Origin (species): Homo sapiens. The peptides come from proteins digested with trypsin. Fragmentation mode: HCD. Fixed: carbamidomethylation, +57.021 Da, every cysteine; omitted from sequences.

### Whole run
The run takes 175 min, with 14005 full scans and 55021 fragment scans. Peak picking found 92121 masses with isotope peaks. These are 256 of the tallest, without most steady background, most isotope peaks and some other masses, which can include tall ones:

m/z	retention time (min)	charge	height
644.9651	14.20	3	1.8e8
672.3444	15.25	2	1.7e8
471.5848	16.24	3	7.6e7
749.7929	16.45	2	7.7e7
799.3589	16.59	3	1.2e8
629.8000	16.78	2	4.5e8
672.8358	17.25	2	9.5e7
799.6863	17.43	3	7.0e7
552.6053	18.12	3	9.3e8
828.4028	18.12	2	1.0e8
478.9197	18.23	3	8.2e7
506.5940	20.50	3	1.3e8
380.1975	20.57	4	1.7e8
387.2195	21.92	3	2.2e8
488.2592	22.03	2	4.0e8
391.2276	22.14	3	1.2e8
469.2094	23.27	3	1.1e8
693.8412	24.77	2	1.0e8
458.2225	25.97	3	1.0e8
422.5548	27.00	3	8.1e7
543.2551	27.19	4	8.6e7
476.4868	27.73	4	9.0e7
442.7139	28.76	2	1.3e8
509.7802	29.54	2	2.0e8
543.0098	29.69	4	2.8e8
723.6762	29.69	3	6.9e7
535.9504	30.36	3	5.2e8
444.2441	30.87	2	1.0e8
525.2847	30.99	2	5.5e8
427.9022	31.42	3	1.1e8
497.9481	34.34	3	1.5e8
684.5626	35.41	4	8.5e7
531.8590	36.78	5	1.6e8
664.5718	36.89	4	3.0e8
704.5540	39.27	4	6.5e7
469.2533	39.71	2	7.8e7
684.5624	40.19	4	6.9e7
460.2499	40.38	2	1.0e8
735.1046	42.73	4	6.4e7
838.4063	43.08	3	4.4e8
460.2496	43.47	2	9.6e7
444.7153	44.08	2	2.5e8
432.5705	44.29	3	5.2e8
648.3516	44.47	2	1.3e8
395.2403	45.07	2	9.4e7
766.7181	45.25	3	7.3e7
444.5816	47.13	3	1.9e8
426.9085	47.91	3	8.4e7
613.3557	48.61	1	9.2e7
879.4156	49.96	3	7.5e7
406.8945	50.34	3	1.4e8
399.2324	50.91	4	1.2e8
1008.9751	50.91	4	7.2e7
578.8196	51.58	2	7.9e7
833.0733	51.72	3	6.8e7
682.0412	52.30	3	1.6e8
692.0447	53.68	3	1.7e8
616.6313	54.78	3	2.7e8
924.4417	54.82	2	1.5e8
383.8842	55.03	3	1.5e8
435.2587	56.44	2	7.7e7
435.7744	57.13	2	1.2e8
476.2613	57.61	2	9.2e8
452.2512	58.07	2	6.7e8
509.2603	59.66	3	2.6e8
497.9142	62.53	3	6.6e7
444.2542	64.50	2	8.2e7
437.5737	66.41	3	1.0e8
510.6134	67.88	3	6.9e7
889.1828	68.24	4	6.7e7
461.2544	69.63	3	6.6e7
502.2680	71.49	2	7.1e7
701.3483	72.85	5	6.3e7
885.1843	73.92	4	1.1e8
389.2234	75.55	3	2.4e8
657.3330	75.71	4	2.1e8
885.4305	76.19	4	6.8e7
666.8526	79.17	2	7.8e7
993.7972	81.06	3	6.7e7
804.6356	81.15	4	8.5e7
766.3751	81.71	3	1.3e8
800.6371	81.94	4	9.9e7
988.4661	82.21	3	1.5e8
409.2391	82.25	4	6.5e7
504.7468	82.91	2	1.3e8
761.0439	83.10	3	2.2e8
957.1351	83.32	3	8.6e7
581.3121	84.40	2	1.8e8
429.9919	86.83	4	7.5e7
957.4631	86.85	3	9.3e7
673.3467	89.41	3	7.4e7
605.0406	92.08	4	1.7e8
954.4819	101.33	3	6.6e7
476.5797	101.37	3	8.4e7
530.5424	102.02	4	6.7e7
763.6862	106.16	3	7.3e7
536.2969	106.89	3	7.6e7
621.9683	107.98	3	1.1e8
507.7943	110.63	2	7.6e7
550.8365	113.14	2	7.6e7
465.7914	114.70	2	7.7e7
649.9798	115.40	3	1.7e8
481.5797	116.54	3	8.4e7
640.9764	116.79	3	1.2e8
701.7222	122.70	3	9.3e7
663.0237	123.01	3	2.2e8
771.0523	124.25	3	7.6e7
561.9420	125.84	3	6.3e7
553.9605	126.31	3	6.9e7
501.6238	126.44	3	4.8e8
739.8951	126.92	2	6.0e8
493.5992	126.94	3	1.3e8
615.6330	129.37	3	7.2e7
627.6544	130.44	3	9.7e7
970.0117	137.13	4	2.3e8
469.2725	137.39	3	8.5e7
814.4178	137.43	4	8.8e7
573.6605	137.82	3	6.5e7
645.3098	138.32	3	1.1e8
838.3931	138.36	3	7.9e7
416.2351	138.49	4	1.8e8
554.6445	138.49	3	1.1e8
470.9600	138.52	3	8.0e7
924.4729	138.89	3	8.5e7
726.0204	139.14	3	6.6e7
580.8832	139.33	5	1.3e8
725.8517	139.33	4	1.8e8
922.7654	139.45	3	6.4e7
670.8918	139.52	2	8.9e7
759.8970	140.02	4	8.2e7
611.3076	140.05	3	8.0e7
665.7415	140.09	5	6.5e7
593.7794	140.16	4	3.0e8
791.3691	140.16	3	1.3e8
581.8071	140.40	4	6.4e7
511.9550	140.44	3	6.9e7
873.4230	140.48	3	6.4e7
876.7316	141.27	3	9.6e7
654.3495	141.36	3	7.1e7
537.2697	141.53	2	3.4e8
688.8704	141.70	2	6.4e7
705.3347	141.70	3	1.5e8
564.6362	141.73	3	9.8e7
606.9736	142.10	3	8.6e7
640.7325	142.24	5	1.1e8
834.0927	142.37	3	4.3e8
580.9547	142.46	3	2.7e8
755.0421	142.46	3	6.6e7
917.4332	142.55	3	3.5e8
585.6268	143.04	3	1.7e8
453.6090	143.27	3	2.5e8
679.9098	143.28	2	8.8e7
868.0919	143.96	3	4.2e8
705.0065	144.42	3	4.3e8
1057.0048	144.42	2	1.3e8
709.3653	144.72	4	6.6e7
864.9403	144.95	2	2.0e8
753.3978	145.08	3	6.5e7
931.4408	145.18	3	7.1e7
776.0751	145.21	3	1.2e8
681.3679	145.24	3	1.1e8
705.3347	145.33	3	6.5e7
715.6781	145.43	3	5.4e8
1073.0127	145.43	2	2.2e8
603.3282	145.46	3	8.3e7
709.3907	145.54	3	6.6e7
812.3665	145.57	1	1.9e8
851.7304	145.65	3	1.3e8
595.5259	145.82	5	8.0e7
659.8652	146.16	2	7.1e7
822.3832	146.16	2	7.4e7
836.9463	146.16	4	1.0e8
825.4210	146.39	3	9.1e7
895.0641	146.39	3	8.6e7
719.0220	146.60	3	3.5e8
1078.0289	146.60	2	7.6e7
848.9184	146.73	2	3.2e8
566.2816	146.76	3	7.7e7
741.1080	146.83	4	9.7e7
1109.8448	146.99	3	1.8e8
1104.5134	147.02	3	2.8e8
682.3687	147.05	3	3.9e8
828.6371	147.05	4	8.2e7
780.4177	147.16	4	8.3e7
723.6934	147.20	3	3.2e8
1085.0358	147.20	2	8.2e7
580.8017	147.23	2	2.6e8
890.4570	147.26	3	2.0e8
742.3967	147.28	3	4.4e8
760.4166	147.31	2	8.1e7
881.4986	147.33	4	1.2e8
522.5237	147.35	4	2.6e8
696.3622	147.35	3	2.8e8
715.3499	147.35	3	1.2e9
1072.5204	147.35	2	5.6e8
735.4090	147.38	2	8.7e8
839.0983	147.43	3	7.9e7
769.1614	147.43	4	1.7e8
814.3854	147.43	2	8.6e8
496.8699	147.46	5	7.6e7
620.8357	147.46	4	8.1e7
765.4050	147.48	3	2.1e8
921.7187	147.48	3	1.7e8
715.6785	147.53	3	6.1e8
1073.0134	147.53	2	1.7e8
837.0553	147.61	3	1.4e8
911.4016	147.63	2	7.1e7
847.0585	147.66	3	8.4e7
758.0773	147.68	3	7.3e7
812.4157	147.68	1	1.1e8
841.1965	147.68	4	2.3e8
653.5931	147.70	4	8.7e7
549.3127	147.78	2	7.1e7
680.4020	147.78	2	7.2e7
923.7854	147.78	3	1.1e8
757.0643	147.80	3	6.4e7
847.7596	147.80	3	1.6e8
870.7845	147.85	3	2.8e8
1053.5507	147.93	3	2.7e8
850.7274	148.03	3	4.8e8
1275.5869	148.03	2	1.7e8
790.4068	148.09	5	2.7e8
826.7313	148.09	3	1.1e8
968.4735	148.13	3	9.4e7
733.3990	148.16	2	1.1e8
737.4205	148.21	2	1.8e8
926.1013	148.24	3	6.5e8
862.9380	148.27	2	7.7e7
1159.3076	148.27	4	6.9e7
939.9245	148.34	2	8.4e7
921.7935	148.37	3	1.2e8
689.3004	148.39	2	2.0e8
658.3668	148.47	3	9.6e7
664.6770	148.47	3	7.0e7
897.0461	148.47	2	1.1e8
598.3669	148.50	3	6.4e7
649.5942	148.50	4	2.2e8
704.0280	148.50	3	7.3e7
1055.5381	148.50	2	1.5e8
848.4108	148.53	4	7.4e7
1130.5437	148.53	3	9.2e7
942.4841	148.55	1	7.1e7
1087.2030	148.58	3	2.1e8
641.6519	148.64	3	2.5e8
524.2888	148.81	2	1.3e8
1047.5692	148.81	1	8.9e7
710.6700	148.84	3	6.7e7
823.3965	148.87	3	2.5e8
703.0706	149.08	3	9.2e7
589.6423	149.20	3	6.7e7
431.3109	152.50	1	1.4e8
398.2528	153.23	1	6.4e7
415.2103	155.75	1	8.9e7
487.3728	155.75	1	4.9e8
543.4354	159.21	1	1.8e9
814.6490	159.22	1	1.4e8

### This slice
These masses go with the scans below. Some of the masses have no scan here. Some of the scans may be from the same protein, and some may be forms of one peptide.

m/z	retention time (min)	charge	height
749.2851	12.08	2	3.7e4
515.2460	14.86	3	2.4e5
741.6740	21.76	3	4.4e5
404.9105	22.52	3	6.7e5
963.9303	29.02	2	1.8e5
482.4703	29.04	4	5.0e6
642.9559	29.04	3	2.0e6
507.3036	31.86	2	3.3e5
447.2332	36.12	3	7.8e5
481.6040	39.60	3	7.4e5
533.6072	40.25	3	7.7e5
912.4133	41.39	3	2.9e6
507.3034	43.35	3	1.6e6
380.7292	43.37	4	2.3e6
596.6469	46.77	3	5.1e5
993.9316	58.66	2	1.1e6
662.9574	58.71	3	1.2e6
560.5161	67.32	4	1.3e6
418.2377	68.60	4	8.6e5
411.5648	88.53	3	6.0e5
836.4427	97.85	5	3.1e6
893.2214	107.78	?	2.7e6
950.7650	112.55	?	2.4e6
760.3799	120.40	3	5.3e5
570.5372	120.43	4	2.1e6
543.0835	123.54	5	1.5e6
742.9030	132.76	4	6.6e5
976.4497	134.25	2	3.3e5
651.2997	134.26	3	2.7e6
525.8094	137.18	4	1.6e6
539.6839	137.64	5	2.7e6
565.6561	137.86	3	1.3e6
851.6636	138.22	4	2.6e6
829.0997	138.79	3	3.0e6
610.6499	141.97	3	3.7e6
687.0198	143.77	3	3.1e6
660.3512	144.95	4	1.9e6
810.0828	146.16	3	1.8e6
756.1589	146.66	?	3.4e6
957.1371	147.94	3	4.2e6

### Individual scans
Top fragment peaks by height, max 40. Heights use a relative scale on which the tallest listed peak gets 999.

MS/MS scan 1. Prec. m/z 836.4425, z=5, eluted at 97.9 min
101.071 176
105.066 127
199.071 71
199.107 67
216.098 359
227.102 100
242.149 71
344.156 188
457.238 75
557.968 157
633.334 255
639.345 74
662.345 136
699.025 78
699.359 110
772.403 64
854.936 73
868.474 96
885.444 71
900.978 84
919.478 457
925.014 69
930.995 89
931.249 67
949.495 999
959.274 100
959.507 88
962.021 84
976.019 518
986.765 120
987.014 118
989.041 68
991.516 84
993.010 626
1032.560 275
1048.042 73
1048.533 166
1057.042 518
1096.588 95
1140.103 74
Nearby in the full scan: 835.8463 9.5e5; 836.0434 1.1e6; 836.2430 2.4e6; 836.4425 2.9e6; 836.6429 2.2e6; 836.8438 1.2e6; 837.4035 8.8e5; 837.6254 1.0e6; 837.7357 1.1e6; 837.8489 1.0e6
Putative IDs:
#1 SQQLTVSAAQKPRPSSGNLLQSPEPSYGPARPRQQSLSK selected as M+2 (confidence 0.90)
Ions assigned:
101.071: immonium Q
199.071: b2-NH3
199.107: int PE-CO
216.098: b2
227.102: int PE
242.149: int QL
344.156: b3
457.238: b4
557.968: y15³⁺
633.334: y17³⁺
639.345: b6-H2O
662.345: y18³⁺
919.478: b18²⁺
949.495: y17²⁺
976.019: b19²⁺
993.010: y18²⁺
1032.560: b20²⁺
1048.042: y19-H2O²⁺
1048.533: y19-NH3²⁺
1057.042: y19²⁺
1096.588: b21²⁺
1140.103: b22²⁺

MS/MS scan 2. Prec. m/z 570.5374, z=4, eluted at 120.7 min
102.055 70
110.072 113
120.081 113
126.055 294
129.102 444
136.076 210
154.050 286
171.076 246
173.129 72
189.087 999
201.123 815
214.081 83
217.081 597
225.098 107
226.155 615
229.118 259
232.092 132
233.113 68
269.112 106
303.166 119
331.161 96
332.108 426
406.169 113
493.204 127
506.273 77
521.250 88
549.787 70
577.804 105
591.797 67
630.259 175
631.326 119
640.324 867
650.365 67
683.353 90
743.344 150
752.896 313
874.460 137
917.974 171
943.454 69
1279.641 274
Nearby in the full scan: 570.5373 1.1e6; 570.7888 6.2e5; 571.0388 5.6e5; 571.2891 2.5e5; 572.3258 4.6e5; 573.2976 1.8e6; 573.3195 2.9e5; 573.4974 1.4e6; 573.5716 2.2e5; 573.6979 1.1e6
Putative IDs:
#1 SEDLSSGVPKPPAASILHSHSY (confidence 0.99)
Ions assigned:
102.055: immonium E
110.072: immonium H
136.076: immonium Y
173.129: int LS-CO
189.087: a2
201.123: int LS
214.081: int SSG-H2O
217.081: b2
225.098: int HS
226.155: int PK
229.118: int DL
232.092: int SSG
269.112: y2
331.161: int SSGV
332.108: b3
406.169: y3
493.204: y4
591.797: y11²⁺
630.259: y5
640.324: y12²⁺
743.344: y6
752.896: y14²⁺
874.460: y17²⁺
917.974: y18²⁺
943.454: y8
1279.641: y12

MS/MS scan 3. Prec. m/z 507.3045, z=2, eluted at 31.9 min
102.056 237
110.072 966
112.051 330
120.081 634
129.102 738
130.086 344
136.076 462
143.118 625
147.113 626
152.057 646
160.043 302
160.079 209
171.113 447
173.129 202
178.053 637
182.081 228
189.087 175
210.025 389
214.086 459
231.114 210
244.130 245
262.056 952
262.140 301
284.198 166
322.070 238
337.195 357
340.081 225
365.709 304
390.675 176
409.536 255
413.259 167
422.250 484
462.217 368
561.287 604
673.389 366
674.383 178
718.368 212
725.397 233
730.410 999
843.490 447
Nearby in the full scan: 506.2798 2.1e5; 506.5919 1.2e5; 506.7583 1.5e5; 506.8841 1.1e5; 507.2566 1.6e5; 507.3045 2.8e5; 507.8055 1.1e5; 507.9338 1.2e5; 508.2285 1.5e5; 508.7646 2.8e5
Putative IDs:
#1 GLLGPETKAK (confidence 0.90)
Ions assigned:
102.056: immonium E
129.102: y1-H2O
130.086: y1-NH3
143.118: a2
147.113: y1
171.113: b2
284.198: b3
337.195: y6²⁺
365.709: y7²⁺
422.250: y8²⁺
673.389: y6
730.410: y7
843.490: y8

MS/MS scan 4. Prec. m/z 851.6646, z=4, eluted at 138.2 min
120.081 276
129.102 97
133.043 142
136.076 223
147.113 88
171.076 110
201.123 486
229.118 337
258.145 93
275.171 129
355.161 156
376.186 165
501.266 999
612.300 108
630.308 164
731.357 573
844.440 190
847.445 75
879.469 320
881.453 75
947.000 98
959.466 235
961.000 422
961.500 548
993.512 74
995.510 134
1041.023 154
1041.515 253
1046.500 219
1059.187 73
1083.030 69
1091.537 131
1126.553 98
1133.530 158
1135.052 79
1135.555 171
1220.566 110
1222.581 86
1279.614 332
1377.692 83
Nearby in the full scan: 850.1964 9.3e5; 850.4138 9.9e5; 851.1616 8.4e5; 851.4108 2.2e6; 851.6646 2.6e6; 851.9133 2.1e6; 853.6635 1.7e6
Putative IDs:
#1 DLFYVSRPPLARSSPAYCTSSSDITEPEQK selected as M+2 (confidence 0.99)
Ions assigned:
120.081: immonium F
129.102: y1-H2O
133.043: immonium C(cam)
136.076: immonium Y
147.113: y1
201.123: a2
229.118: b2
258.145: y2-NH3
275.171: y2
355.161: int PEQ
376.186: b3
501.266: y4
612.300: y5-H2O
630.308: y5
731.357: y6
844.440: y7
879.469: b16²⁺
881.453: b7
959.466: y8
961.000: b17²⁺
961.500: b17²⁺ M+1
1041.023: b18²⁺
1046.500: y9
1083.030: b19-NH3²⁺
1091.537: b19²⁺
1133.530: y10
1135.052: b20²⁺
1135.555: b20²⁺ M+1
1220.566: y11

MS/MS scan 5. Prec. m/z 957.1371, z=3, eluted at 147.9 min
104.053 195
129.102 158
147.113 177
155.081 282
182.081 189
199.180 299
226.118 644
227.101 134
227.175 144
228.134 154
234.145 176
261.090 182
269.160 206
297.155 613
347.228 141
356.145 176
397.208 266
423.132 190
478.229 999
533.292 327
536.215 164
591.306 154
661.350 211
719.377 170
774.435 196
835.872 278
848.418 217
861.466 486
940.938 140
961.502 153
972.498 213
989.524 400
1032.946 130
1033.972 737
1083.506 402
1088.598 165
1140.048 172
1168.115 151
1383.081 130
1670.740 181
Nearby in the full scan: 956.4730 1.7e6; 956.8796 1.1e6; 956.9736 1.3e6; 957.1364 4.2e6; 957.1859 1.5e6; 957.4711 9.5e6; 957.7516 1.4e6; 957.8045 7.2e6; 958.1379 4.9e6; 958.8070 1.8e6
Putative IDs:
#1 DCFIIYQGHHGDVGAPIADVILPGAAY (confidence 0.90)
Ions assigned:
182.081: y1
226.118: int GAP
228.134: int VGA
297.155: int PGAA
397.208: int PIAD
423.132: b3
478.229: y5
536.215: b4
835.872: b15²⁺
940.938: b17²⁺
989.524: y10
1033.972: b19²⁺
1083.506: b20²⁺
1140.048: b21²⁺
1670.740: b15

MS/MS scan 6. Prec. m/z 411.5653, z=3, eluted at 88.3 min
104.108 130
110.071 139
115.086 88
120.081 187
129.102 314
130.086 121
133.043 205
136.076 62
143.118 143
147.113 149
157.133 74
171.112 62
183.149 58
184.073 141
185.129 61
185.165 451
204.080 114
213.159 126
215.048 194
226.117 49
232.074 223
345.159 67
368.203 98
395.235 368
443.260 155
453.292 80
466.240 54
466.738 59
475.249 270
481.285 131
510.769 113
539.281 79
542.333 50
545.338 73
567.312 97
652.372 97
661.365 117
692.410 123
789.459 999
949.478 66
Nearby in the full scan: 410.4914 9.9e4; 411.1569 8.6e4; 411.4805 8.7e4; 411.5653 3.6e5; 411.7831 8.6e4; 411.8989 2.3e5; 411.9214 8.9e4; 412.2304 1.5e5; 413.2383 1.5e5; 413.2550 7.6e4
Putative IDs:
#1 VLACPFLREK (confidence 0.99)
Ions assigned:
120.081: immonium F
129.102: y1-H2O
130.086: y1-NH3
133.043: immonium C(cam)
147.113: y1
157.133: int LA-CO
185.129: int LA
185.165: a2
204.080: int AC-CO
213.159: b2
232.074: int AC
345.159: int LAC
395.235: y6²⁺
466.240: y7-H2O²⁺
466.738: y7-NH3²⁺
475.249: y7²⁺
510.769: y8²⁺
545.338: y4
567.312: y9²⁺
692.410: y5
789.459: y6

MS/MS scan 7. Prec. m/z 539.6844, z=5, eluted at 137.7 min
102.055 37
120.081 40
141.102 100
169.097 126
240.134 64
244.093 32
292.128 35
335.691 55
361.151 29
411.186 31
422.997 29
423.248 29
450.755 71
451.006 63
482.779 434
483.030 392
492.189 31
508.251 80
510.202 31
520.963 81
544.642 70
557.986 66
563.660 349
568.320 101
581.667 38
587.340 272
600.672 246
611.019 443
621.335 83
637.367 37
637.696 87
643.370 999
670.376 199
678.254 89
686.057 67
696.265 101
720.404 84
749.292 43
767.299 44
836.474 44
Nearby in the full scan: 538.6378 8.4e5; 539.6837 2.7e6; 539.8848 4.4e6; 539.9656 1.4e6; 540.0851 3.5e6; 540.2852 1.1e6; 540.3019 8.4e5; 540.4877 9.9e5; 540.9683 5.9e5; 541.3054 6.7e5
Putative IDs:
#1 QYSMEGAPAAPFRPSQGFLSRRLK (confidence 0.90)
Ions assigned:
102.055: immonium E
120.081: immonium F
141.102: int AP-CO
169.097: int AP
240.134: int APA
292.128: b2
361.151: b3-H2O
492.189: b4-H2O
510.202: b4
563.660: y14³⁺
587.340: y15³⁺
611.019: y16³⁺
643.370: y17³⁺
678.254: b6-H2O
686.057: y19³⁺
696.265: b6
749.292: b7-H2O
767.299: b7
836.474: y14-NH3²⁺

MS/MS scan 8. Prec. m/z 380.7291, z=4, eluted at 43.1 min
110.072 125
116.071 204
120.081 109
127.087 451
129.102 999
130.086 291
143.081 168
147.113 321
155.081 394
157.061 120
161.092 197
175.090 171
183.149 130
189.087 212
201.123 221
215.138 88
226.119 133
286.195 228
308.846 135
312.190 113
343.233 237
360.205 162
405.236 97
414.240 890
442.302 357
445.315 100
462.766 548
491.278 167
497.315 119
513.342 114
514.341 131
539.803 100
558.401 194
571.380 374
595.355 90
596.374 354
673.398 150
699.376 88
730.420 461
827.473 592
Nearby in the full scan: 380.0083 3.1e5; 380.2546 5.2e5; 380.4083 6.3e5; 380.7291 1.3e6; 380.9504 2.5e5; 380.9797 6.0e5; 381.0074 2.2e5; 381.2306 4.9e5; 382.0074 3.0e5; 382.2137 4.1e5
Putative IDs:
#1 KTLVPGPPGSSRPVK (confidence 0.99)
Ions assigned:
127.087: int PG-CO
129.102: y1-H2O
130.086: y1-NH3
147.113: y1
155.081: int PG
215.138: int TL
308.846: y9³⁺
343.233: b3
360.205: y11³⁺
405.236: y8-H2O²⁺
414.240: y8²⁺
442.302: b4
462.766: y9²⁺
491.278: y10²⁺
539.803: y11²⁺
596.374: b6
673.398: y6
730.420: y7
827.473: y8

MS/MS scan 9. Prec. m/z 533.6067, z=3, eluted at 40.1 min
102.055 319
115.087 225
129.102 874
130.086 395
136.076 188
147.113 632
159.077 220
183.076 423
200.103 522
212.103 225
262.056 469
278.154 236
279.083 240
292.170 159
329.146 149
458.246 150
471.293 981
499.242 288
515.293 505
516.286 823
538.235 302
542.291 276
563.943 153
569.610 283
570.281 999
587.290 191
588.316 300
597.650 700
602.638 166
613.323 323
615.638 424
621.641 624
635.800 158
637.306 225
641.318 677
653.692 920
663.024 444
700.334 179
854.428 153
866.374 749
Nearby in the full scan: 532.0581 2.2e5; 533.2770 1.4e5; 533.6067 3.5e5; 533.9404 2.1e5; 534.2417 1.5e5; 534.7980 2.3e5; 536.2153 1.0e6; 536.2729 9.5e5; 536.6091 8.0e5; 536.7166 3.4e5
Putative IDs:
#1 RMGPGAASGGER[Deamidated]PNLK (confidence 0.35)
#2 something unlisted (confidence 0.65)
Ions assigned:
102.055: immonium E
129.102: y1-H2O
130.086: y1-NH3
147.113: y1
200.103: int GAA
212.103: int GPG
471.293: y4
499.242: b5
570.281: b6
613.323: a7
641.318: b7
854.428: y8-NH3

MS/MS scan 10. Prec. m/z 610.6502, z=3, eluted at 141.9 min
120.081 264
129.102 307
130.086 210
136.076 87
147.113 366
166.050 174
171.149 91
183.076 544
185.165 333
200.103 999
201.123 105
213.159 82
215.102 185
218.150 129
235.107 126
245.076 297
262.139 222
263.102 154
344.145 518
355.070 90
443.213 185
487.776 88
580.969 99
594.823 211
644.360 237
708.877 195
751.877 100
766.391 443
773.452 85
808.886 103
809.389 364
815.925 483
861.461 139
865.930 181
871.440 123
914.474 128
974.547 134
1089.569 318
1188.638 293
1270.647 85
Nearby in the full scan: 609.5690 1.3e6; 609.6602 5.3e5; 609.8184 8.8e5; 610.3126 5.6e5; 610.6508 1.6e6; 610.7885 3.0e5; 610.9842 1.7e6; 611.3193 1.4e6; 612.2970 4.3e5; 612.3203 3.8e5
Putative IDs:
#1 AQVDEVVDIMRVNVDK (confidence 0.99)
Ions assigned:
129.102: y1-H2O
130.086: y1-NH3
147.113: y1
183.076: b2-NH3
200.103: b2
215.102: int VD
245.076: int DE
262.139: y2
344.145: int VDE
443.213: int VDEV
487.776: y8²⁺
594.823: y10²⁺
644.360: y11²⁺
708.877: y12²⁺
766.391: y13²⁺
815.925: y14²⁺
861.461: y7
871.440: y15-NH3²⁺
974.547: y8
1089.569: y9
1188.638: y10

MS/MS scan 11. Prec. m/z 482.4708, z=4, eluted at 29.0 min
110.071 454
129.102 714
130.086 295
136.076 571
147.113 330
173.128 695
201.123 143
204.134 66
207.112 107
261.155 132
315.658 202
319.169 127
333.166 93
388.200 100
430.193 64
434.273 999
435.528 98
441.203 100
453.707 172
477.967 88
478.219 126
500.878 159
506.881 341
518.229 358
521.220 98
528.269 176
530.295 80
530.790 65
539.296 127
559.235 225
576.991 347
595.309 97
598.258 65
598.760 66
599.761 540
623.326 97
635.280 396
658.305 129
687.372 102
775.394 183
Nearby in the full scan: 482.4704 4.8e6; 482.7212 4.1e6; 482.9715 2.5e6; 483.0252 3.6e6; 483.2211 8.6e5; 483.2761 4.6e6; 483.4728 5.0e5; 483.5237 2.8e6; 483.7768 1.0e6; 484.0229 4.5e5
Putative IDs:
#1 GDKEEVAYEERACEGGK (confidence 0.90)
Ions assigned:
129.102: y1-H2O
130.086: y1-NH3
136.076: immonium Y
147.113: y1
204.134: y2
261.155: y3
430.193: b4
453.707: y8²⁺
477.967: parent-H2O⁴⁺
478.219: parent-H2O⁴⁺ M+1
518.229: y9²⁺
559.235: b5
599.761: y10²⁺
635.280: y11²⁺
658.305: b6

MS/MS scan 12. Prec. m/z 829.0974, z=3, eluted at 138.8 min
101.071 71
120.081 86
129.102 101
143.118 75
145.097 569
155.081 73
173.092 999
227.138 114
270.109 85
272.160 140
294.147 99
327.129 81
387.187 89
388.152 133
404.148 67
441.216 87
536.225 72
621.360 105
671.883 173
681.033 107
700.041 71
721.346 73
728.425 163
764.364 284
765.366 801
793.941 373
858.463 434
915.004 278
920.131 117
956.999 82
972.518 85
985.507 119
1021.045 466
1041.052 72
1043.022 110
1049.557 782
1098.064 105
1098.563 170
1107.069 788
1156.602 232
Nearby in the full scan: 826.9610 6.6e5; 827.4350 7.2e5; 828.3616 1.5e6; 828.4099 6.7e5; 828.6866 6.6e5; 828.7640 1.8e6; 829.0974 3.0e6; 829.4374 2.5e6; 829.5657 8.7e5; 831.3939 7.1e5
Putative IDs:
#1 TAVDGPDLEMLTGQERVALANRK selected as M+1 (confidence 0.99)
Ions assigned:
101.071: immonium Q
129.102: y1-H2O
145.097: a2
155.081: b2-H2O
173.092: b2
270.109: int DGP
272.160: b3
387.187: b4
621.360: y11²⁺
671.883: y12²⁺
728.425: y13²⁺
793.941: y14²⁺
858.463: y15²⁺
915.004: y16²⁺
972.518: y17²⁺
1021.045: y18²⁺
1041.052: y19-NH3²⁺
1049.557: y19²⁺
1098.064: y20-H2O²⁺
1098.563: y20-NH3²⁺
1107.069: y20²⁺
1156.602: y21²⁺

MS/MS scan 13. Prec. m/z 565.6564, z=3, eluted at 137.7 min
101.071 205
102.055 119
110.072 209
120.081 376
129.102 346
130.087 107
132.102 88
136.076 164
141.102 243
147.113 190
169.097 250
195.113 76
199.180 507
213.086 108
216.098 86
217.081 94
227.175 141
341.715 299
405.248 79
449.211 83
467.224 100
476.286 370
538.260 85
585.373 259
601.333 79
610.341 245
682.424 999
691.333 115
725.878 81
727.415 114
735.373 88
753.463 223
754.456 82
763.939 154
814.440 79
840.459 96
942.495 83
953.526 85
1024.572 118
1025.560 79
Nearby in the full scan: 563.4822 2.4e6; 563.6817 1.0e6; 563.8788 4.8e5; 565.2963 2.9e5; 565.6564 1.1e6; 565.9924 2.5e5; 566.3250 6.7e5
Putative IDs:
#1 APPPIPPGSQAPPRISI (confidence 0.99)
Ions assigned:
101.071: immonium Q
132.102: y1
141.102: a2
169.097: b2
195.113: int PP
216.098: int SQ
341.715: y6²⁺
405.248: int PPPI
467.224: int PPGSQ
476.286: b5
538.260: int PPGSQA
585.373: y5
601.333: y12-H2O²⁺
610.341: y12²⁺
682.424: y6
727.415: b8
753.463: y7
763.939: y15²⁺
814.440: b9
942.495: b10
1025.560: y10

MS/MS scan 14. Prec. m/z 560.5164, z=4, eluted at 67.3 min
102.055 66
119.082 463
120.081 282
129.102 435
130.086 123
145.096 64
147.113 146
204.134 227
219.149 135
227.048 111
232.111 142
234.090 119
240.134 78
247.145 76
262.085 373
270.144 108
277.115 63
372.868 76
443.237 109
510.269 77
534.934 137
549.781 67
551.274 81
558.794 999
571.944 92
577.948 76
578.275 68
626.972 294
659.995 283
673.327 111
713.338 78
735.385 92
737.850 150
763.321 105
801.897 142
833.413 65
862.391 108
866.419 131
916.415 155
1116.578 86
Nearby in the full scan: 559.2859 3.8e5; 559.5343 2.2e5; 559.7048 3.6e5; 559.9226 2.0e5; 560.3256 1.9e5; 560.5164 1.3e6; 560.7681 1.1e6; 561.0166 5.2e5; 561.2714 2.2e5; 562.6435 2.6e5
Putative IDs:
#1 TCVFEKENDPSVMRSPSAGK (confidence 0.99)
Ions assigned:
102.055: immonium E
120.081: immonium F
129.102: y1-H2O
130.086: y1-NH3
147.113: y1
204.134: y2
219.149: int VF-CO
234.090: a2
247.145: int VF
262.085: b2
372.868: y11³⁺
510.269: y10²⁺
534.934: y15³⁺
558.794: y11²⁺
577.948: y16³⁺
626.972: y17³⁺
659.995: y18³⁺
673.327: y13²⁺
713.338: y19³⁺
737.850: y14²⁺
801.897: y15²⁺
866.419: y16²⁺
1116.578: y11

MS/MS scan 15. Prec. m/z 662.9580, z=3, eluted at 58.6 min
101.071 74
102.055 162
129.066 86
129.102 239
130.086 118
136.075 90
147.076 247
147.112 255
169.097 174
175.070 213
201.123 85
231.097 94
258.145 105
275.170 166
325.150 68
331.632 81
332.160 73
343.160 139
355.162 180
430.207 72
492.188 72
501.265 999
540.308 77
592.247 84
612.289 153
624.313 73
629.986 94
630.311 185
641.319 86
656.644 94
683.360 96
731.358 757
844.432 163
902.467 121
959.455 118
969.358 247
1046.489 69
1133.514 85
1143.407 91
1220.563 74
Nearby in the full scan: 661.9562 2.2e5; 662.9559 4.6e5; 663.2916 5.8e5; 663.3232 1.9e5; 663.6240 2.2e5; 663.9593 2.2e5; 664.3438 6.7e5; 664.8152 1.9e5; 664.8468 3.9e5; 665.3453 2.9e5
Putative IDs:
#1 SSPAYCTSSSDITEPEQK (confidence 0.99)
Ions assigned:
101.071: immonium Q
102.055: immonium E
129.102: y1-H2O
130.086: y1-NH3
136.075: immonium Y
147.076: a2
147.112: y1
169.097: int PA
175.070: b2
231.097: int TE
258.145: y2-NH3
275.170: y2
325.150: b4-H2O
332.160: int PAY
343.160: b4
355.162: int PEQ
492.188: int PAYC
501.265: y4
612.289: y5-H2O
630.311: y5
731.358: y6
844.432: y7
959.455: y8
1046.489: y9
1133.514: y10
1143.407: b11
1220.563: y11

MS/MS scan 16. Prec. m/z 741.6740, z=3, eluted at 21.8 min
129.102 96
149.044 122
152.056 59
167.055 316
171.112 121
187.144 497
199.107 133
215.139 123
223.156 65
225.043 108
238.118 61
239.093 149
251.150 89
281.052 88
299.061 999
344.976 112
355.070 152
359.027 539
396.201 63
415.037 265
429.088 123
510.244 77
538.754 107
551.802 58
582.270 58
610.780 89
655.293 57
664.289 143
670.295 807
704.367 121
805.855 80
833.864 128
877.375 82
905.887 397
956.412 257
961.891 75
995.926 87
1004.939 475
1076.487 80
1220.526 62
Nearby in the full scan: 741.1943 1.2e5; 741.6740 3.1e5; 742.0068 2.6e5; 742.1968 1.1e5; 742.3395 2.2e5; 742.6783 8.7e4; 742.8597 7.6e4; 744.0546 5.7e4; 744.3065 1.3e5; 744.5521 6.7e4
Putative IDs:
#1 TLPTGSGGSGGMGSGGGGGSGGGSGGKGK (confidence 0.90)
Ions assigned:
129.102: y1-H2O
187.144: a2
215.139: b2
396.201: y10²⁺
510.244: y14²⁺
538.754: y15²⁺
582.270: y16²⁺
610.780: y17²⁺
670.295: y27³⁺
704.367: y9
833.864: y23²⁺
877.375: y24²⁺
905.887: y25²⁺
956.412: y26²⁺
995.926: y27-H2O²⁺
1004.939: y27²⁺
1076.487: y15

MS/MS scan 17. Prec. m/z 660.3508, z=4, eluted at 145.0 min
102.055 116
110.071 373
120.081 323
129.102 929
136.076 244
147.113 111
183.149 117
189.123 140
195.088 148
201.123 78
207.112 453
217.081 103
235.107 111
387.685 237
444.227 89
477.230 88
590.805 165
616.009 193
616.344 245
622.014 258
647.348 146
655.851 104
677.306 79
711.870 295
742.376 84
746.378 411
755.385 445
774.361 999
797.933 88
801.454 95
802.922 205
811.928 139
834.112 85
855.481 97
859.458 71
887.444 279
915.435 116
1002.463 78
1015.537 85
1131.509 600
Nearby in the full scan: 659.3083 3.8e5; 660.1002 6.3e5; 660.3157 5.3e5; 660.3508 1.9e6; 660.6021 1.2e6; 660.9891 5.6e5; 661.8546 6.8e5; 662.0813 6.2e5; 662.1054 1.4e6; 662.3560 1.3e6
Putative IDs:
#1 HGTALQRSLSELESLKLPAESNEK selected as M+1 (confidence 0.99)
Ions assigned:
102.055: immonium E
110.071: immonium H
129.102: y1-H2O
147.113: y1
195.088: b2
201.123: int SL
217.081: int SE
387.685: y7²⁺
444.227: y8²⁺
477.230: y4
590.805: b11²⁺
622.014: b17³⁺
647.348: b12²⁺
655.851: parent-NH3⁴⁺
677.306: y6
711.870: b13²⁺
746.378: b14-H2O²⁺
755.385: b14²⁺
774.361: y7
802.922: b15-H2O²⁺
811.928: b15²⁺
834.112: y23³⁺
887.444: y8
1015.537: y9

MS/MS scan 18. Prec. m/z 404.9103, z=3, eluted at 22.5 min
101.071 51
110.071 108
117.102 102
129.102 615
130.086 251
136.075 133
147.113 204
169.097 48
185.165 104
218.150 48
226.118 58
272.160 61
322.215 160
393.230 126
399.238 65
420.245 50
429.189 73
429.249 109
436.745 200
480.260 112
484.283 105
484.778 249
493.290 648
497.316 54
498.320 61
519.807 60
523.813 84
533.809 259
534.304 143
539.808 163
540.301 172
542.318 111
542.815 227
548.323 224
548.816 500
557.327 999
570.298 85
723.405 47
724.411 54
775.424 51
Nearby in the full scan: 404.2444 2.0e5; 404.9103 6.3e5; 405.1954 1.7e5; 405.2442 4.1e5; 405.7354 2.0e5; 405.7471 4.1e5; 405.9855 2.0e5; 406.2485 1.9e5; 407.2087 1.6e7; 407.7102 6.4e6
Putative IDs:
#1 VQGRELRLNK (confidence 0.99)
Ions assigned:
101.071: immonium Q
129.102: y1-H2O
130.086: y1-NH3
147.113: y1
322.215: y5²⁺
399.238: parent-NH3³⁺
420.245: b7²⁺
497.316: int LRLN
533.809: b9²⁺
548.323: y9-H2O²⁺
548.816: y9-NH3²⁺
557.327: y9²⁺
570.298: b5

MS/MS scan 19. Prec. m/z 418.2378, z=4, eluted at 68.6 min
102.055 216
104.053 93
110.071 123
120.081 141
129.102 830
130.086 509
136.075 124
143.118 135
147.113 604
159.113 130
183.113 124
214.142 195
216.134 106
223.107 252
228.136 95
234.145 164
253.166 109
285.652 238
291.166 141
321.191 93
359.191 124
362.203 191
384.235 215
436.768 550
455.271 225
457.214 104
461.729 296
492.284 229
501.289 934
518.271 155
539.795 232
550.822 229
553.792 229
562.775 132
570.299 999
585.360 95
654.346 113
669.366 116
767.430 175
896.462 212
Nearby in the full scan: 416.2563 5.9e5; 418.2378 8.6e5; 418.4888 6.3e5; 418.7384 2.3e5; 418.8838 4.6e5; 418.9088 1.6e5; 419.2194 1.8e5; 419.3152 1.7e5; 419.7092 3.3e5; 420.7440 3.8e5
Putative IDs:
#1 LRNADVEARIGIAGSK (confidence 0.99)
Ions assigned:
102.055: immonium E
129.102: y1-H2O
130.086: y1-NH3
147.113: y1
216.134: y2-H2O
234.145: y2
253.166: b2-NH3
285.652: b5²⁺
291.166: y3
362.203: y4
384.235: b3
436.768: y9²⁺
455.271: b4
457.214: int RNAD
492.284: y10-H2O²⁺
501.289: y10²⁺
550.822: y11²⁺
570.299: b5
669.366: b6

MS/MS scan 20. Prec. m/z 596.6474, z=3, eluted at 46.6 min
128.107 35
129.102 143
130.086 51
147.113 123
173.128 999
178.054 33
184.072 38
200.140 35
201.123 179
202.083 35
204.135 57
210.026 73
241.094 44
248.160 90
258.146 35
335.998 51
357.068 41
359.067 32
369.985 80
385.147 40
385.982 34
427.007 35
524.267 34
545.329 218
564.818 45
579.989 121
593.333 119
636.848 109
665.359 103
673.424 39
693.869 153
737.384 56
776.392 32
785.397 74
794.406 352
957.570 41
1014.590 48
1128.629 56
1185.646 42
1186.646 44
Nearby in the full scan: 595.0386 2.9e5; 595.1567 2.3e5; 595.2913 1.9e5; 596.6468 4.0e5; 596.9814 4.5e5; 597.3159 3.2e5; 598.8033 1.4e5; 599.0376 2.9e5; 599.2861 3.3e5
Putative IDs:
#1 SIGGSGGSGGGGGGGLKPSITK (confidence 0.99)
Ions assigned:
129.102: y1-H2O
130.086: y1-NH3
147.113: y1
173.128: a2
184.072: int GGS-H2O
201.123: b2
202.083: int GGS
248.160: y2
258.146: b3
545.329: y5
564.818: y13²⁺
593.333: y14²⁺
636.848: y15²⁺
665.359: y16²⁺
673.424: y6
693.869: y17²⁺
737.384: y18²⁺
785.397: y20-H2O²⁺
794.406: y20²⁺
957.570: y10
1014.590: y11
1128.629: y13
1185.646: y14
1186.646: y14 M+1

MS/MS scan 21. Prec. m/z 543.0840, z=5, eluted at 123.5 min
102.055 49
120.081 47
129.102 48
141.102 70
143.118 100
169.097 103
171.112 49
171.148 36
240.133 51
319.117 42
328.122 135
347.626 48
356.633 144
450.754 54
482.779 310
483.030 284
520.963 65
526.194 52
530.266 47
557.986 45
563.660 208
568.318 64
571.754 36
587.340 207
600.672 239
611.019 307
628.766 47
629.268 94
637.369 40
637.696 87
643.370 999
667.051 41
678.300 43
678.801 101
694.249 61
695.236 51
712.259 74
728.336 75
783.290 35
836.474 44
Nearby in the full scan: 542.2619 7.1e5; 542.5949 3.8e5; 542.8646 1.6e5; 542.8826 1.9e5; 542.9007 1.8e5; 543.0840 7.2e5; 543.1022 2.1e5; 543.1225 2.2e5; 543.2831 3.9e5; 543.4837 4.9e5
Putative IDs:
#1 QYSM[Oxidation]EGAPAAPFRPSQGFLSRRLK selected as M+1 (confidence 0.75)
#2 something unlisted (confidence 0.25)
Ions assigned:
102.055: immonium E
120.081: immonium F
129.102: y1-H2O
141.102: int AP-CO
169.097: int AP
240.133: int APA
526.194: b4
563.660: y14³⁺
587.340: y15³⁺
611.019: y16³⁺
643.370: y17³⁺
667.051: y18³⁺
694.249: b6-H2O
695.236: b6-NH3
712.259: b6
783.290: b7
836.474: y14-NH3²⁺

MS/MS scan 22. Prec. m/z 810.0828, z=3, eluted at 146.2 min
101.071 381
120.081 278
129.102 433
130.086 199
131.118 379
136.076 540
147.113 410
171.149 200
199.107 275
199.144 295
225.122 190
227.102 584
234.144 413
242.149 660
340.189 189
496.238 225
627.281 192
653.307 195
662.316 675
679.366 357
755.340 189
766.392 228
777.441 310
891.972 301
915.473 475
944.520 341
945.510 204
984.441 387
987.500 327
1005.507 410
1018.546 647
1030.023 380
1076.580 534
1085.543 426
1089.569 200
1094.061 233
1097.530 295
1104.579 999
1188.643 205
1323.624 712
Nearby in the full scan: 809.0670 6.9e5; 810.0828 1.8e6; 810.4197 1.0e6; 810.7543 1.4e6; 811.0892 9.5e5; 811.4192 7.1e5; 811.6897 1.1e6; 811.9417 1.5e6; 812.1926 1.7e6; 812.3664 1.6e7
Relative to scan 10, this peptide measures about 598.30 Da heavier. Recurring here: scan 10's y1, y9, y10 and y13²⁺.
Putative IDs:
#1 LQQTQAQVDEVVDIMRVNVDK (confidence 0.90)
Ions assigned:
101.071: immonium Q
129.102: y1-H2O
130.086: y1-NH3
147.113: y1
225.122: b2-NH3
242.149: b2
766.392: y13²⁺
915.473: y16²⁺
1030.023: y18²⁺
1085.543: y19-NH3²⁺
1089.569: y9
1094.061: y19²⁺
1188.643: y10

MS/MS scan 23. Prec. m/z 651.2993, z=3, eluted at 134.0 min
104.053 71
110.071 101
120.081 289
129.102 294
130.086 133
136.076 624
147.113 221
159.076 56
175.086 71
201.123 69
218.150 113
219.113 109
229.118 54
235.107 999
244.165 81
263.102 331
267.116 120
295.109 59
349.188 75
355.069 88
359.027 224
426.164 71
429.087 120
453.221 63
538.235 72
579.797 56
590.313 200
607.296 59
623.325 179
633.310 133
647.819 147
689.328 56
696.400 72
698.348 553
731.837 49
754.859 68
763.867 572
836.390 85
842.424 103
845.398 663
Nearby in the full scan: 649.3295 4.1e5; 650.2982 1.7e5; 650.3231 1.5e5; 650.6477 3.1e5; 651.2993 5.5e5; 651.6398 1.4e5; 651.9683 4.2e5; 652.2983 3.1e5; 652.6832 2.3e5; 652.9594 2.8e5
Putative IDs:
#1 DFYMTDSISRASQTMAK (confidence 0.99)
Ions assigned:
104.053: immonium M
120.081: immonium F
129.102: y1-H2O
130.086: y1-NH3
136.076: immonium Y
147.113: y1
159.076: int AS
201.123: y2-NH3
218.150: y2
235.107: a2
263.102: b2
267.116: int YM-CO
295.109: int YM
349.188: y3
426.164: b3
590.313: y11²⁺
647.819: y12²⁺
698.348: y13²⁺
754.859: y14-H2O²⁺
763.867: y14²⁺
836.390: y15-H2O²⁺
845.398: y15²⁺

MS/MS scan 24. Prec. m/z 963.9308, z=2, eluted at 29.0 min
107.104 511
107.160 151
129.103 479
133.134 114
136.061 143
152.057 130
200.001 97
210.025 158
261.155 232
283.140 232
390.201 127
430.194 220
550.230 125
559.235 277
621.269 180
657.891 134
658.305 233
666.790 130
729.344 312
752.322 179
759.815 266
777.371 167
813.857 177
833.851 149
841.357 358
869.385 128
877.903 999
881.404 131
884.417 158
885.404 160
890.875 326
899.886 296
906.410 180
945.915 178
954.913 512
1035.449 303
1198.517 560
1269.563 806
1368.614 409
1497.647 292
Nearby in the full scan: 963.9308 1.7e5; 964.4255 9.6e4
Same neutral mass as scan 11, in a different charge state and at about the same time. Shared peaks include that scan's b4, b5, b6 and y3.
Putative IDs:
#1 GDKEEVAYEERACEGGK (confidence 0.99)
Ions assigned:
129.103: y1-H2O
261.155: y3
283.140: b3-H2O
390.201: y4
430.194: b4
550.230: y5
559.235: b5
621.269: y6
658.305: b6
729.344: b7
777.371: y7
813.857: y14²⁺
833.851: b14²⁺
869.385: y15-NH3²⁺
877.903: y15²⁺
890.875: b16²⁺
906.410: y8
954.913: parent-H2O²⁺
1035.449: y9
1198.517: y10
1269.563: y11
1368.614: y12
1497.647: y13

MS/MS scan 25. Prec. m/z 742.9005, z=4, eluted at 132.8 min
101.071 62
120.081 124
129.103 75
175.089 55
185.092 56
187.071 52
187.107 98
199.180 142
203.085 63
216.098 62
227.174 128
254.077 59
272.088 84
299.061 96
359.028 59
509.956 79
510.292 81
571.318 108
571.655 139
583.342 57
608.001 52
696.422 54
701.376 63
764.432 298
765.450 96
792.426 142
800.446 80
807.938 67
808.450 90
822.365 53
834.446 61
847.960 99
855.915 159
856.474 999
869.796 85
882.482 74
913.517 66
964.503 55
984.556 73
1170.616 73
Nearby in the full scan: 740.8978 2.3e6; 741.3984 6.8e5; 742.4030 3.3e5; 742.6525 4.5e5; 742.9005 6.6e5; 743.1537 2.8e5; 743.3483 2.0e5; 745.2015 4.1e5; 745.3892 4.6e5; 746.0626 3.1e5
Putative IDs:
#1 ILLENLGEASSQ[Deamidated]PSPTQSVQETVRVRK selected as M+1 (confidence 0.60)
#2 ILLENLGEASSQPSPTQSVQETVRVRK selected as M+2 (confidence 0.30)
The 1 Da shift has two readings: isotope or deamidation.
Ions assigned for the leading candidate:
101.071: immonium Q
129.103: y1-H2O
185.092: int PS
187.071: int GE
187.107: int SV
199.180: a2
216.098: int QS
227.174: b2
509.956: y13³⁺
510.292: y13³⁺ M+1
571.318: y15³⁺
571.655: y15³⁺ M+1
583.342: b5
696.422: b6
764.432: y13²⁺
807.938: y14²⁺
847.960: y15-NH3²⁺
856.474: y15²⁺
882.482: b8
964.503: y17²⁺

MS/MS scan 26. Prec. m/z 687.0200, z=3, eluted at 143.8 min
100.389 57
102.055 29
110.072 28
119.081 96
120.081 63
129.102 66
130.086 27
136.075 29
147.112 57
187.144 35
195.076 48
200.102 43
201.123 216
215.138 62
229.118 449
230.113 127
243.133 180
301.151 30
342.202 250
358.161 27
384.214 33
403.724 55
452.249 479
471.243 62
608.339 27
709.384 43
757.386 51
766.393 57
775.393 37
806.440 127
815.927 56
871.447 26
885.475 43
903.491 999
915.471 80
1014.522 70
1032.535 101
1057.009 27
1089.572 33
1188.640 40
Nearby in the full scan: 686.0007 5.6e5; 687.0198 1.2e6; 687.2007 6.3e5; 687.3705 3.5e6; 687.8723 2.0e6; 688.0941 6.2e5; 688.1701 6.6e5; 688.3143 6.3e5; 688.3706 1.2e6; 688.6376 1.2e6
Relative to scan 10, the neutral mass is about 229.11 Da heavier. Shared peaks include that scan's y1, y9, y10, y13²⁺ and y14²⁺.
Putative IDs:
#1 TQAQVDEVVDIMRVNVDK (confidence 0.90)
Ions assigned:
102.055: immonium E
129.102: y1-H2O
130.086: y1-NH3
147.112: y1
230.113: b2
301.151: b3
757.386: y13-H2O²⁺
766.393: y13²⁺
815.927: y14²⁺
871.447: y15-NH3²⁺
915.471: y16²⁺
1089.572: y9
1188.640: y10

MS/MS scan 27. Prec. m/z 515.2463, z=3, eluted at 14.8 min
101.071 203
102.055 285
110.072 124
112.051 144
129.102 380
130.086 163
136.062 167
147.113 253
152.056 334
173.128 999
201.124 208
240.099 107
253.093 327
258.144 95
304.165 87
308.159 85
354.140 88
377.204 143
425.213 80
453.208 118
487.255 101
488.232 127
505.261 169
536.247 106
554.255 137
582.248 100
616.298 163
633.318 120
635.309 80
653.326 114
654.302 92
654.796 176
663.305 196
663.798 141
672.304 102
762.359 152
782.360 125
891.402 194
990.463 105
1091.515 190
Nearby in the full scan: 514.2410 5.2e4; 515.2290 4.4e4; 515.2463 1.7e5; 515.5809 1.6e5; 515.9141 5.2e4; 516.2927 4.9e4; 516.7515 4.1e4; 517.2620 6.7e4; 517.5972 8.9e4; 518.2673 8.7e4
Putative IDs:
#1 TVDHTVEEQQTEK (confidence 0.99)
Ions assigned:
101.071: immonium Q
102.055: immonium E
110.072: immonium H
129.102: y1-H2O
130.086: y1-NH3
147.113: y1
173.128: a2
201.124: b2
253.093: int DH
258.144: y2-H2O
308.159: y5-H2O²⁺
354.140: int DHT
377.204: y3
425.213: a4
453.208: b4
487.255: y4-H2O
488.232: y4-NH3
505.261: y4
536.247: b5-H2O
554.255: b5
616.298: y5-NH3
633.318: y5
635.309: b6-H2O
653.326: b6
663.305: y11-H2O²⁺
663.798: y11-NH3²⁺
672.304: y11²⁺
762.359: y6
782.360: b7
891.402: y7
990.463: y8
1091.515: y9

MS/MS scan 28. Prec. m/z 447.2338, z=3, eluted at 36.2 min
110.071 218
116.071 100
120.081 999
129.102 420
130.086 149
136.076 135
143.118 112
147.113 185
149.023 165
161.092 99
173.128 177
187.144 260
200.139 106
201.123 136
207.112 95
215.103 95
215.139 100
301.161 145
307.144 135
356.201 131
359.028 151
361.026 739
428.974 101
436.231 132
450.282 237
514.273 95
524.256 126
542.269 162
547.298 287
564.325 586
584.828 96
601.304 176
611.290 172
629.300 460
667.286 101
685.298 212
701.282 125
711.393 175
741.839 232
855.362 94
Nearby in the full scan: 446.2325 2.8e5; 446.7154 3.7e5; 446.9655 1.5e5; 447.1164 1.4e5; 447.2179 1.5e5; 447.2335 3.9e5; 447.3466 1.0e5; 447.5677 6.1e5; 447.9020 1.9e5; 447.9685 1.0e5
Putative IDs:
#1 SGRPGSSFNFRK (confidence 0.99)
Ions assigned:
120.081: immonium F
129.102: y1-H2O
130.086: y1-NH3
147.113: y1
301.161: b3
356.201: y5²⁺
450.282: y3
514.273: a6
524.256: b6-H2O
542.269: b6
547.298: y4-NH3
564.325: y4
601.304: a7
611.290: b7-H2O
629.300: b7
711.393: y5

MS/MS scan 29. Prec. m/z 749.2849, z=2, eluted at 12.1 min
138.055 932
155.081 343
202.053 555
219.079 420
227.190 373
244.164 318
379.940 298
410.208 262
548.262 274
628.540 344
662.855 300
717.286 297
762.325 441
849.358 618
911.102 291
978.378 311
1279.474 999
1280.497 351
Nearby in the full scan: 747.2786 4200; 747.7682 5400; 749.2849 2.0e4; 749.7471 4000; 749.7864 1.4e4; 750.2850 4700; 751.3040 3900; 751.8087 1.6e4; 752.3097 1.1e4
Putative IDs:
#1 AM[Oxidation]GDEESGDSDGSPK (confidence 0.90)
Ions assigned:
155.081: b2-CH4SO
219.079: b2
244.164: y2
717.286: parent-CH4SO²⁺
762.325: y8
849.358: y9
1279.474: y13

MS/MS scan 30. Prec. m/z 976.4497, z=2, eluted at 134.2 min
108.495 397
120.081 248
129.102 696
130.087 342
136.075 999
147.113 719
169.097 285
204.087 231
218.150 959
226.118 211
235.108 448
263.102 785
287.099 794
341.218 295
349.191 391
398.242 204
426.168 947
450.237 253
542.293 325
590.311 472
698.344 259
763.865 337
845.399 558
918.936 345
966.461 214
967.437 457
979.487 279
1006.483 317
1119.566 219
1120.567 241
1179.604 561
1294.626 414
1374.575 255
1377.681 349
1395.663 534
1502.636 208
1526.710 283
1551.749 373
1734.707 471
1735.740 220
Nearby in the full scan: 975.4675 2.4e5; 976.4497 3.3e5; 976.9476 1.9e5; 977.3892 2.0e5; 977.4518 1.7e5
Same neutral mass as scan 23, at another charge and at about the same time. Recurring here: scan 23's b3, y1, y2, y3, y11²⁺, y13²⁺, y14²⁺ and y15²⁺.
Putative IDs:
#1 DFYMTDSISRASQTMAK (confidence 0.99)
Ions assigned:
120.081: immonium F
129.102: y1-H2O
130.087: y1-NH3
136.075: immonium Y
147.113: y1
218.150: y2
235.108: a2
263.102: b2
349.191: y3
426.168: b3
450.237: y4
590.311: y11²⁺
698.344: y13²⁺
763.865: y14²⁺
845.399: y15²⁺
918.936: y16²⁺
967.437: parent-H2O²⁺
979.487: y9
1179.604: y11
1294.626: y12
1374.575: b12
1377.681: y13-H2O
1395.663: y13
1502.636: b13
1526.710: y14

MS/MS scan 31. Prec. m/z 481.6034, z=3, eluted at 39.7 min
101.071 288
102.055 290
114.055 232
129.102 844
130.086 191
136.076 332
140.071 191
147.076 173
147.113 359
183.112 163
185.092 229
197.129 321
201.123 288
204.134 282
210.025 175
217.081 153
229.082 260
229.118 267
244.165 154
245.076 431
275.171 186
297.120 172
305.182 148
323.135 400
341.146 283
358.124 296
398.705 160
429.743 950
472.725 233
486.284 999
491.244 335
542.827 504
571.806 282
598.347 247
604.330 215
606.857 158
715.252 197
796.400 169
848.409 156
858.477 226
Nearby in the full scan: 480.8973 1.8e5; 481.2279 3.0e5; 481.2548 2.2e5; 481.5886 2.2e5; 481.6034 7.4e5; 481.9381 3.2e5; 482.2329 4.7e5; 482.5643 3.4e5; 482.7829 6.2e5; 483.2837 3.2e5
Putative IDs:
#1 ETQILPRQTATGK (confidence 0.99)
Ions assigned:
101.071: immonium Q
102.055: a1
129.102: y1-H2O
130.086: y1-NH3
147.113: y1
204.134: y2
305.182: y3
341.146: b3-H2O
429.743: y8²⁺
486.284: y9²⁺
542.827: y10²⁺
598.347: y11-NH3²⁺
606.857: y11²⁺
858.477: y8

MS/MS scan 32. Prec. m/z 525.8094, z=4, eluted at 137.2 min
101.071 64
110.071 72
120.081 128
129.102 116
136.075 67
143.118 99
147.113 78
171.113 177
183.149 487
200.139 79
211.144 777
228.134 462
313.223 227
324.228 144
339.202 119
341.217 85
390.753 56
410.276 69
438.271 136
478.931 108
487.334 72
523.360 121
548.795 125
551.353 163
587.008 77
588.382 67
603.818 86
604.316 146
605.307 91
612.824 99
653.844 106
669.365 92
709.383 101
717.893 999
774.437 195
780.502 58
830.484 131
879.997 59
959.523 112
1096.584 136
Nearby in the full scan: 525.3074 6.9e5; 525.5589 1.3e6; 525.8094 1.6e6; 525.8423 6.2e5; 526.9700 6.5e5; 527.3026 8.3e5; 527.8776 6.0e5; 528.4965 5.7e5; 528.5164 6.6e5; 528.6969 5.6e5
Putative IDs:
#1 IGGLPLIPIQHEGNATLARK selected as M+2 (confidence 0.99)
Ions assigned:
101.071: immonium Q
110.071: immonium H
129.102: y1-H2O
143.118: a2
147.113: y1
171.113: b2
183.149: int LP-CO
200.139: a3
211.144: int LP
228.134: b3
313.223: a4
324.228: int LPL
339.202: int PIQ
341.217: b4
410.276: a5
438.271: b5
478.931: y13³⁺
487.334: y4
523.360: a6
548.795: y10²⁺
551.353: b6
588.382: y5
603.818: y11-H2O²⁺
604.316: y11-NH3²⁺
605.307: int PIQHE
612.824: y11²⁺
669.365: y12²⁺
709.383: y13-NH3²⁺
717.893: y13²⁺
774.437: y14²⁺
830.484: y8
959.523: y9
1096.584: y10

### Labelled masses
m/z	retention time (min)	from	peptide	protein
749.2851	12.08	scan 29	AM[Oxidation]GDEESGDSDGSPK	DLGAP3
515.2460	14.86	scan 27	TVDHTVEEQQTEK	ARAP2
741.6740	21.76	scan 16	TLPTGSGGSGGMGSGGGGGSGGGSGGKGK	SYNGAP1
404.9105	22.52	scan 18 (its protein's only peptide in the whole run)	VQGRELRLNK	AFG1L (rests on one peptide)
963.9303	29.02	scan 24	GDKEEVAYEERACEGGK	HEBP1
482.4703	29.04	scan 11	GDKEEVAYEERACEGGK	HEBP1
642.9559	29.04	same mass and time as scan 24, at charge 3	GDKEEVAYEERACEGGK	HEBP1
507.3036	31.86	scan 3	GLLGPETKAK	DLGAP3
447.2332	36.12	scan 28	SGRPGSSFNFRK	DLGAP3
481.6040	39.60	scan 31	ETQILPRQTATGK	VPS13C
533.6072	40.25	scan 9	RMGPGAASGGER[Deamidated]PNLK (only a guess)	RAB1B, if the peptide is right
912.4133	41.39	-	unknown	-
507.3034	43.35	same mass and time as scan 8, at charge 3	KTLVPGPPGSSRPVK	FKBP8
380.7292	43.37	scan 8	KTLVPGPPGSSRPVK	FKBP8
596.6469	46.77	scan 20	SIGGSGGSGGGGGGGLKPSITK	SYNGAP1
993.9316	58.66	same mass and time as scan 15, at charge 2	SSPAYCTSSSDITEPEQK	SYNGAP1
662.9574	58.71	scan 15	SSPAYCTSSSDITEPEQK	SYNGAP1
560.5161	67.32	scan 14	TCVFEKENDPSVMRSPSAGK	ACACA
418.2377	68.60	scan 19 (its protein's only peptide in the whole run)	LRNADVEARIGIAGSK	NFAT5 (rests on one peptide)
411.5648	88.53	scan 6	VLACPFLREK	VPS13C
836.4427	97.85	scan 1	SQQLTVSAAQKPRPSSGNLLQSPEPSYGPARPRQQSLSK selected as M+2	SYNGAP1
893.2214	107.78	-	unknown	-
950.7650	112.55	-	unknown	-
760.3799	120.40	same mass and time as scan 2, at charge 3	SEDLSSGVPKPPAASILHSHSY	SYNGAP1
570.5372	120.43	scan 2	SEDLSSGVPKPPAASILHSHSY	SYNGAP1
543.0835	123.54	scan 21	QYSM[Oxidation]EGAPAAPFRPSQGFLSRRLK selected as M+1 (uncertain)	SYNGAP1, if the peptide is right
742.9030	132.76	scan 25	ILLENLGEASSQ[Deamidated]PSPTQSVQETVRVRK selected as M+1 (uncertain)	VPS13C
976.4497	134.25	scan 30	DFYMTDSISRASQTMAK	NDUFS1
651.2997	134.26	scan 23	DFYMTDSISRASQTMAK	NDUFS1
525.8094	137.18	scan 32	IGGLPLIPIQHEGNATLARK selected as M+2	ARAP2
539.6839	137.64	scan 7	QYSMEGAPAAPFRPSQGFLSRRLK	SYNGAP1
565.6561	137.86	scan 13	APPPIPPGSQAPPRISI	DLGAP3
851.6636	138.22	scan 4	DLFYVSRPPLARSSPAYCTSSSDITEPEQK selected as M+2	SYNGAP1
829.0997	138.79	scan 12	TAVDGPDLEMLTGQERVALANRK selected as M+1	FKBP8
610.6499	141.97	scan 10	AQVDEVVDIMRVNVDK	VAMP2
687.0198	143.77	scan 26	TQAQVDEVVDIMRVNVDK	VAMP2
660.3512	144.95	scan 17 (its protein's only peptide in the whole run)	HGTALQRSLSELESLKLPAESNEK selected as M+1	OSBP (rests on one peptide)
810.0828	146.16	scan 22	LQQTQAQVDEVVDIMRVNVDK	VAMP2
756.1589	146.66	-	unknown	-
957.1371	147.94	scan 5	DCFIIYQGHHGDVGAPIADVILPGAAY	NDUFS1

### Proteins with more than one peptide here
- Scans 1, 2, 4, 7, 15, 16 and 20: 7 peptides of Ras/Rap GTPase-activating protein SynGAP (SYNGAP1, Q96PV0). These scans cover residues 115-138, 366-394, 804-833, 985-1006, 1073-1111 and 1114-1135 of its 1343 residues. Scan 21 may belong here too.
- Scans 3, 13, 28 and 29: 4 peptides of Disks large-associated protein 3 (DLGAP3, O95886). These scans cover residues 352-361, 400-414 and 528-556 of its 979 residues.
- Scans 5, 23 and 30: 2 peptides of NADH-ubiquinone oxidoreductase 75 kDa subunit, mitochondrial (NDUFS1, P28331). These scans cover residues 563-589 and 693-709 of its 727 residues.
- Scans 6, 25 and 31: 3 peptides of Intermembrane lipid transfer protein VPS13C (VPS13C, Q709C8). These scans cover residues 1881-1907, 2078-2090 and 2156-2165 of its 3753 residues.
- Scans 8 and 12: 2 peptides of Peptidyl-prolyl cis-trans isomerase FKBP8 (FKBP8, Q14318). These scans cover residues 105-119 and 202-224 of its 412 residues.
- Scans 10, 22 and 26: 3 peptides of Vesicle-associated membrane protein 2 (VAMP2, P63027). These scans cover residues 32-52 of its 116 residues.
- Scans 27 and 32: 2 peptides of Arf-GAP with Rho-GAP domain, ANK repeat and PH domain-containing protein 2 (ARAP2, Q8WZ64). These scans cover residues 186-198 and 1559-1578 of its 1704 residues.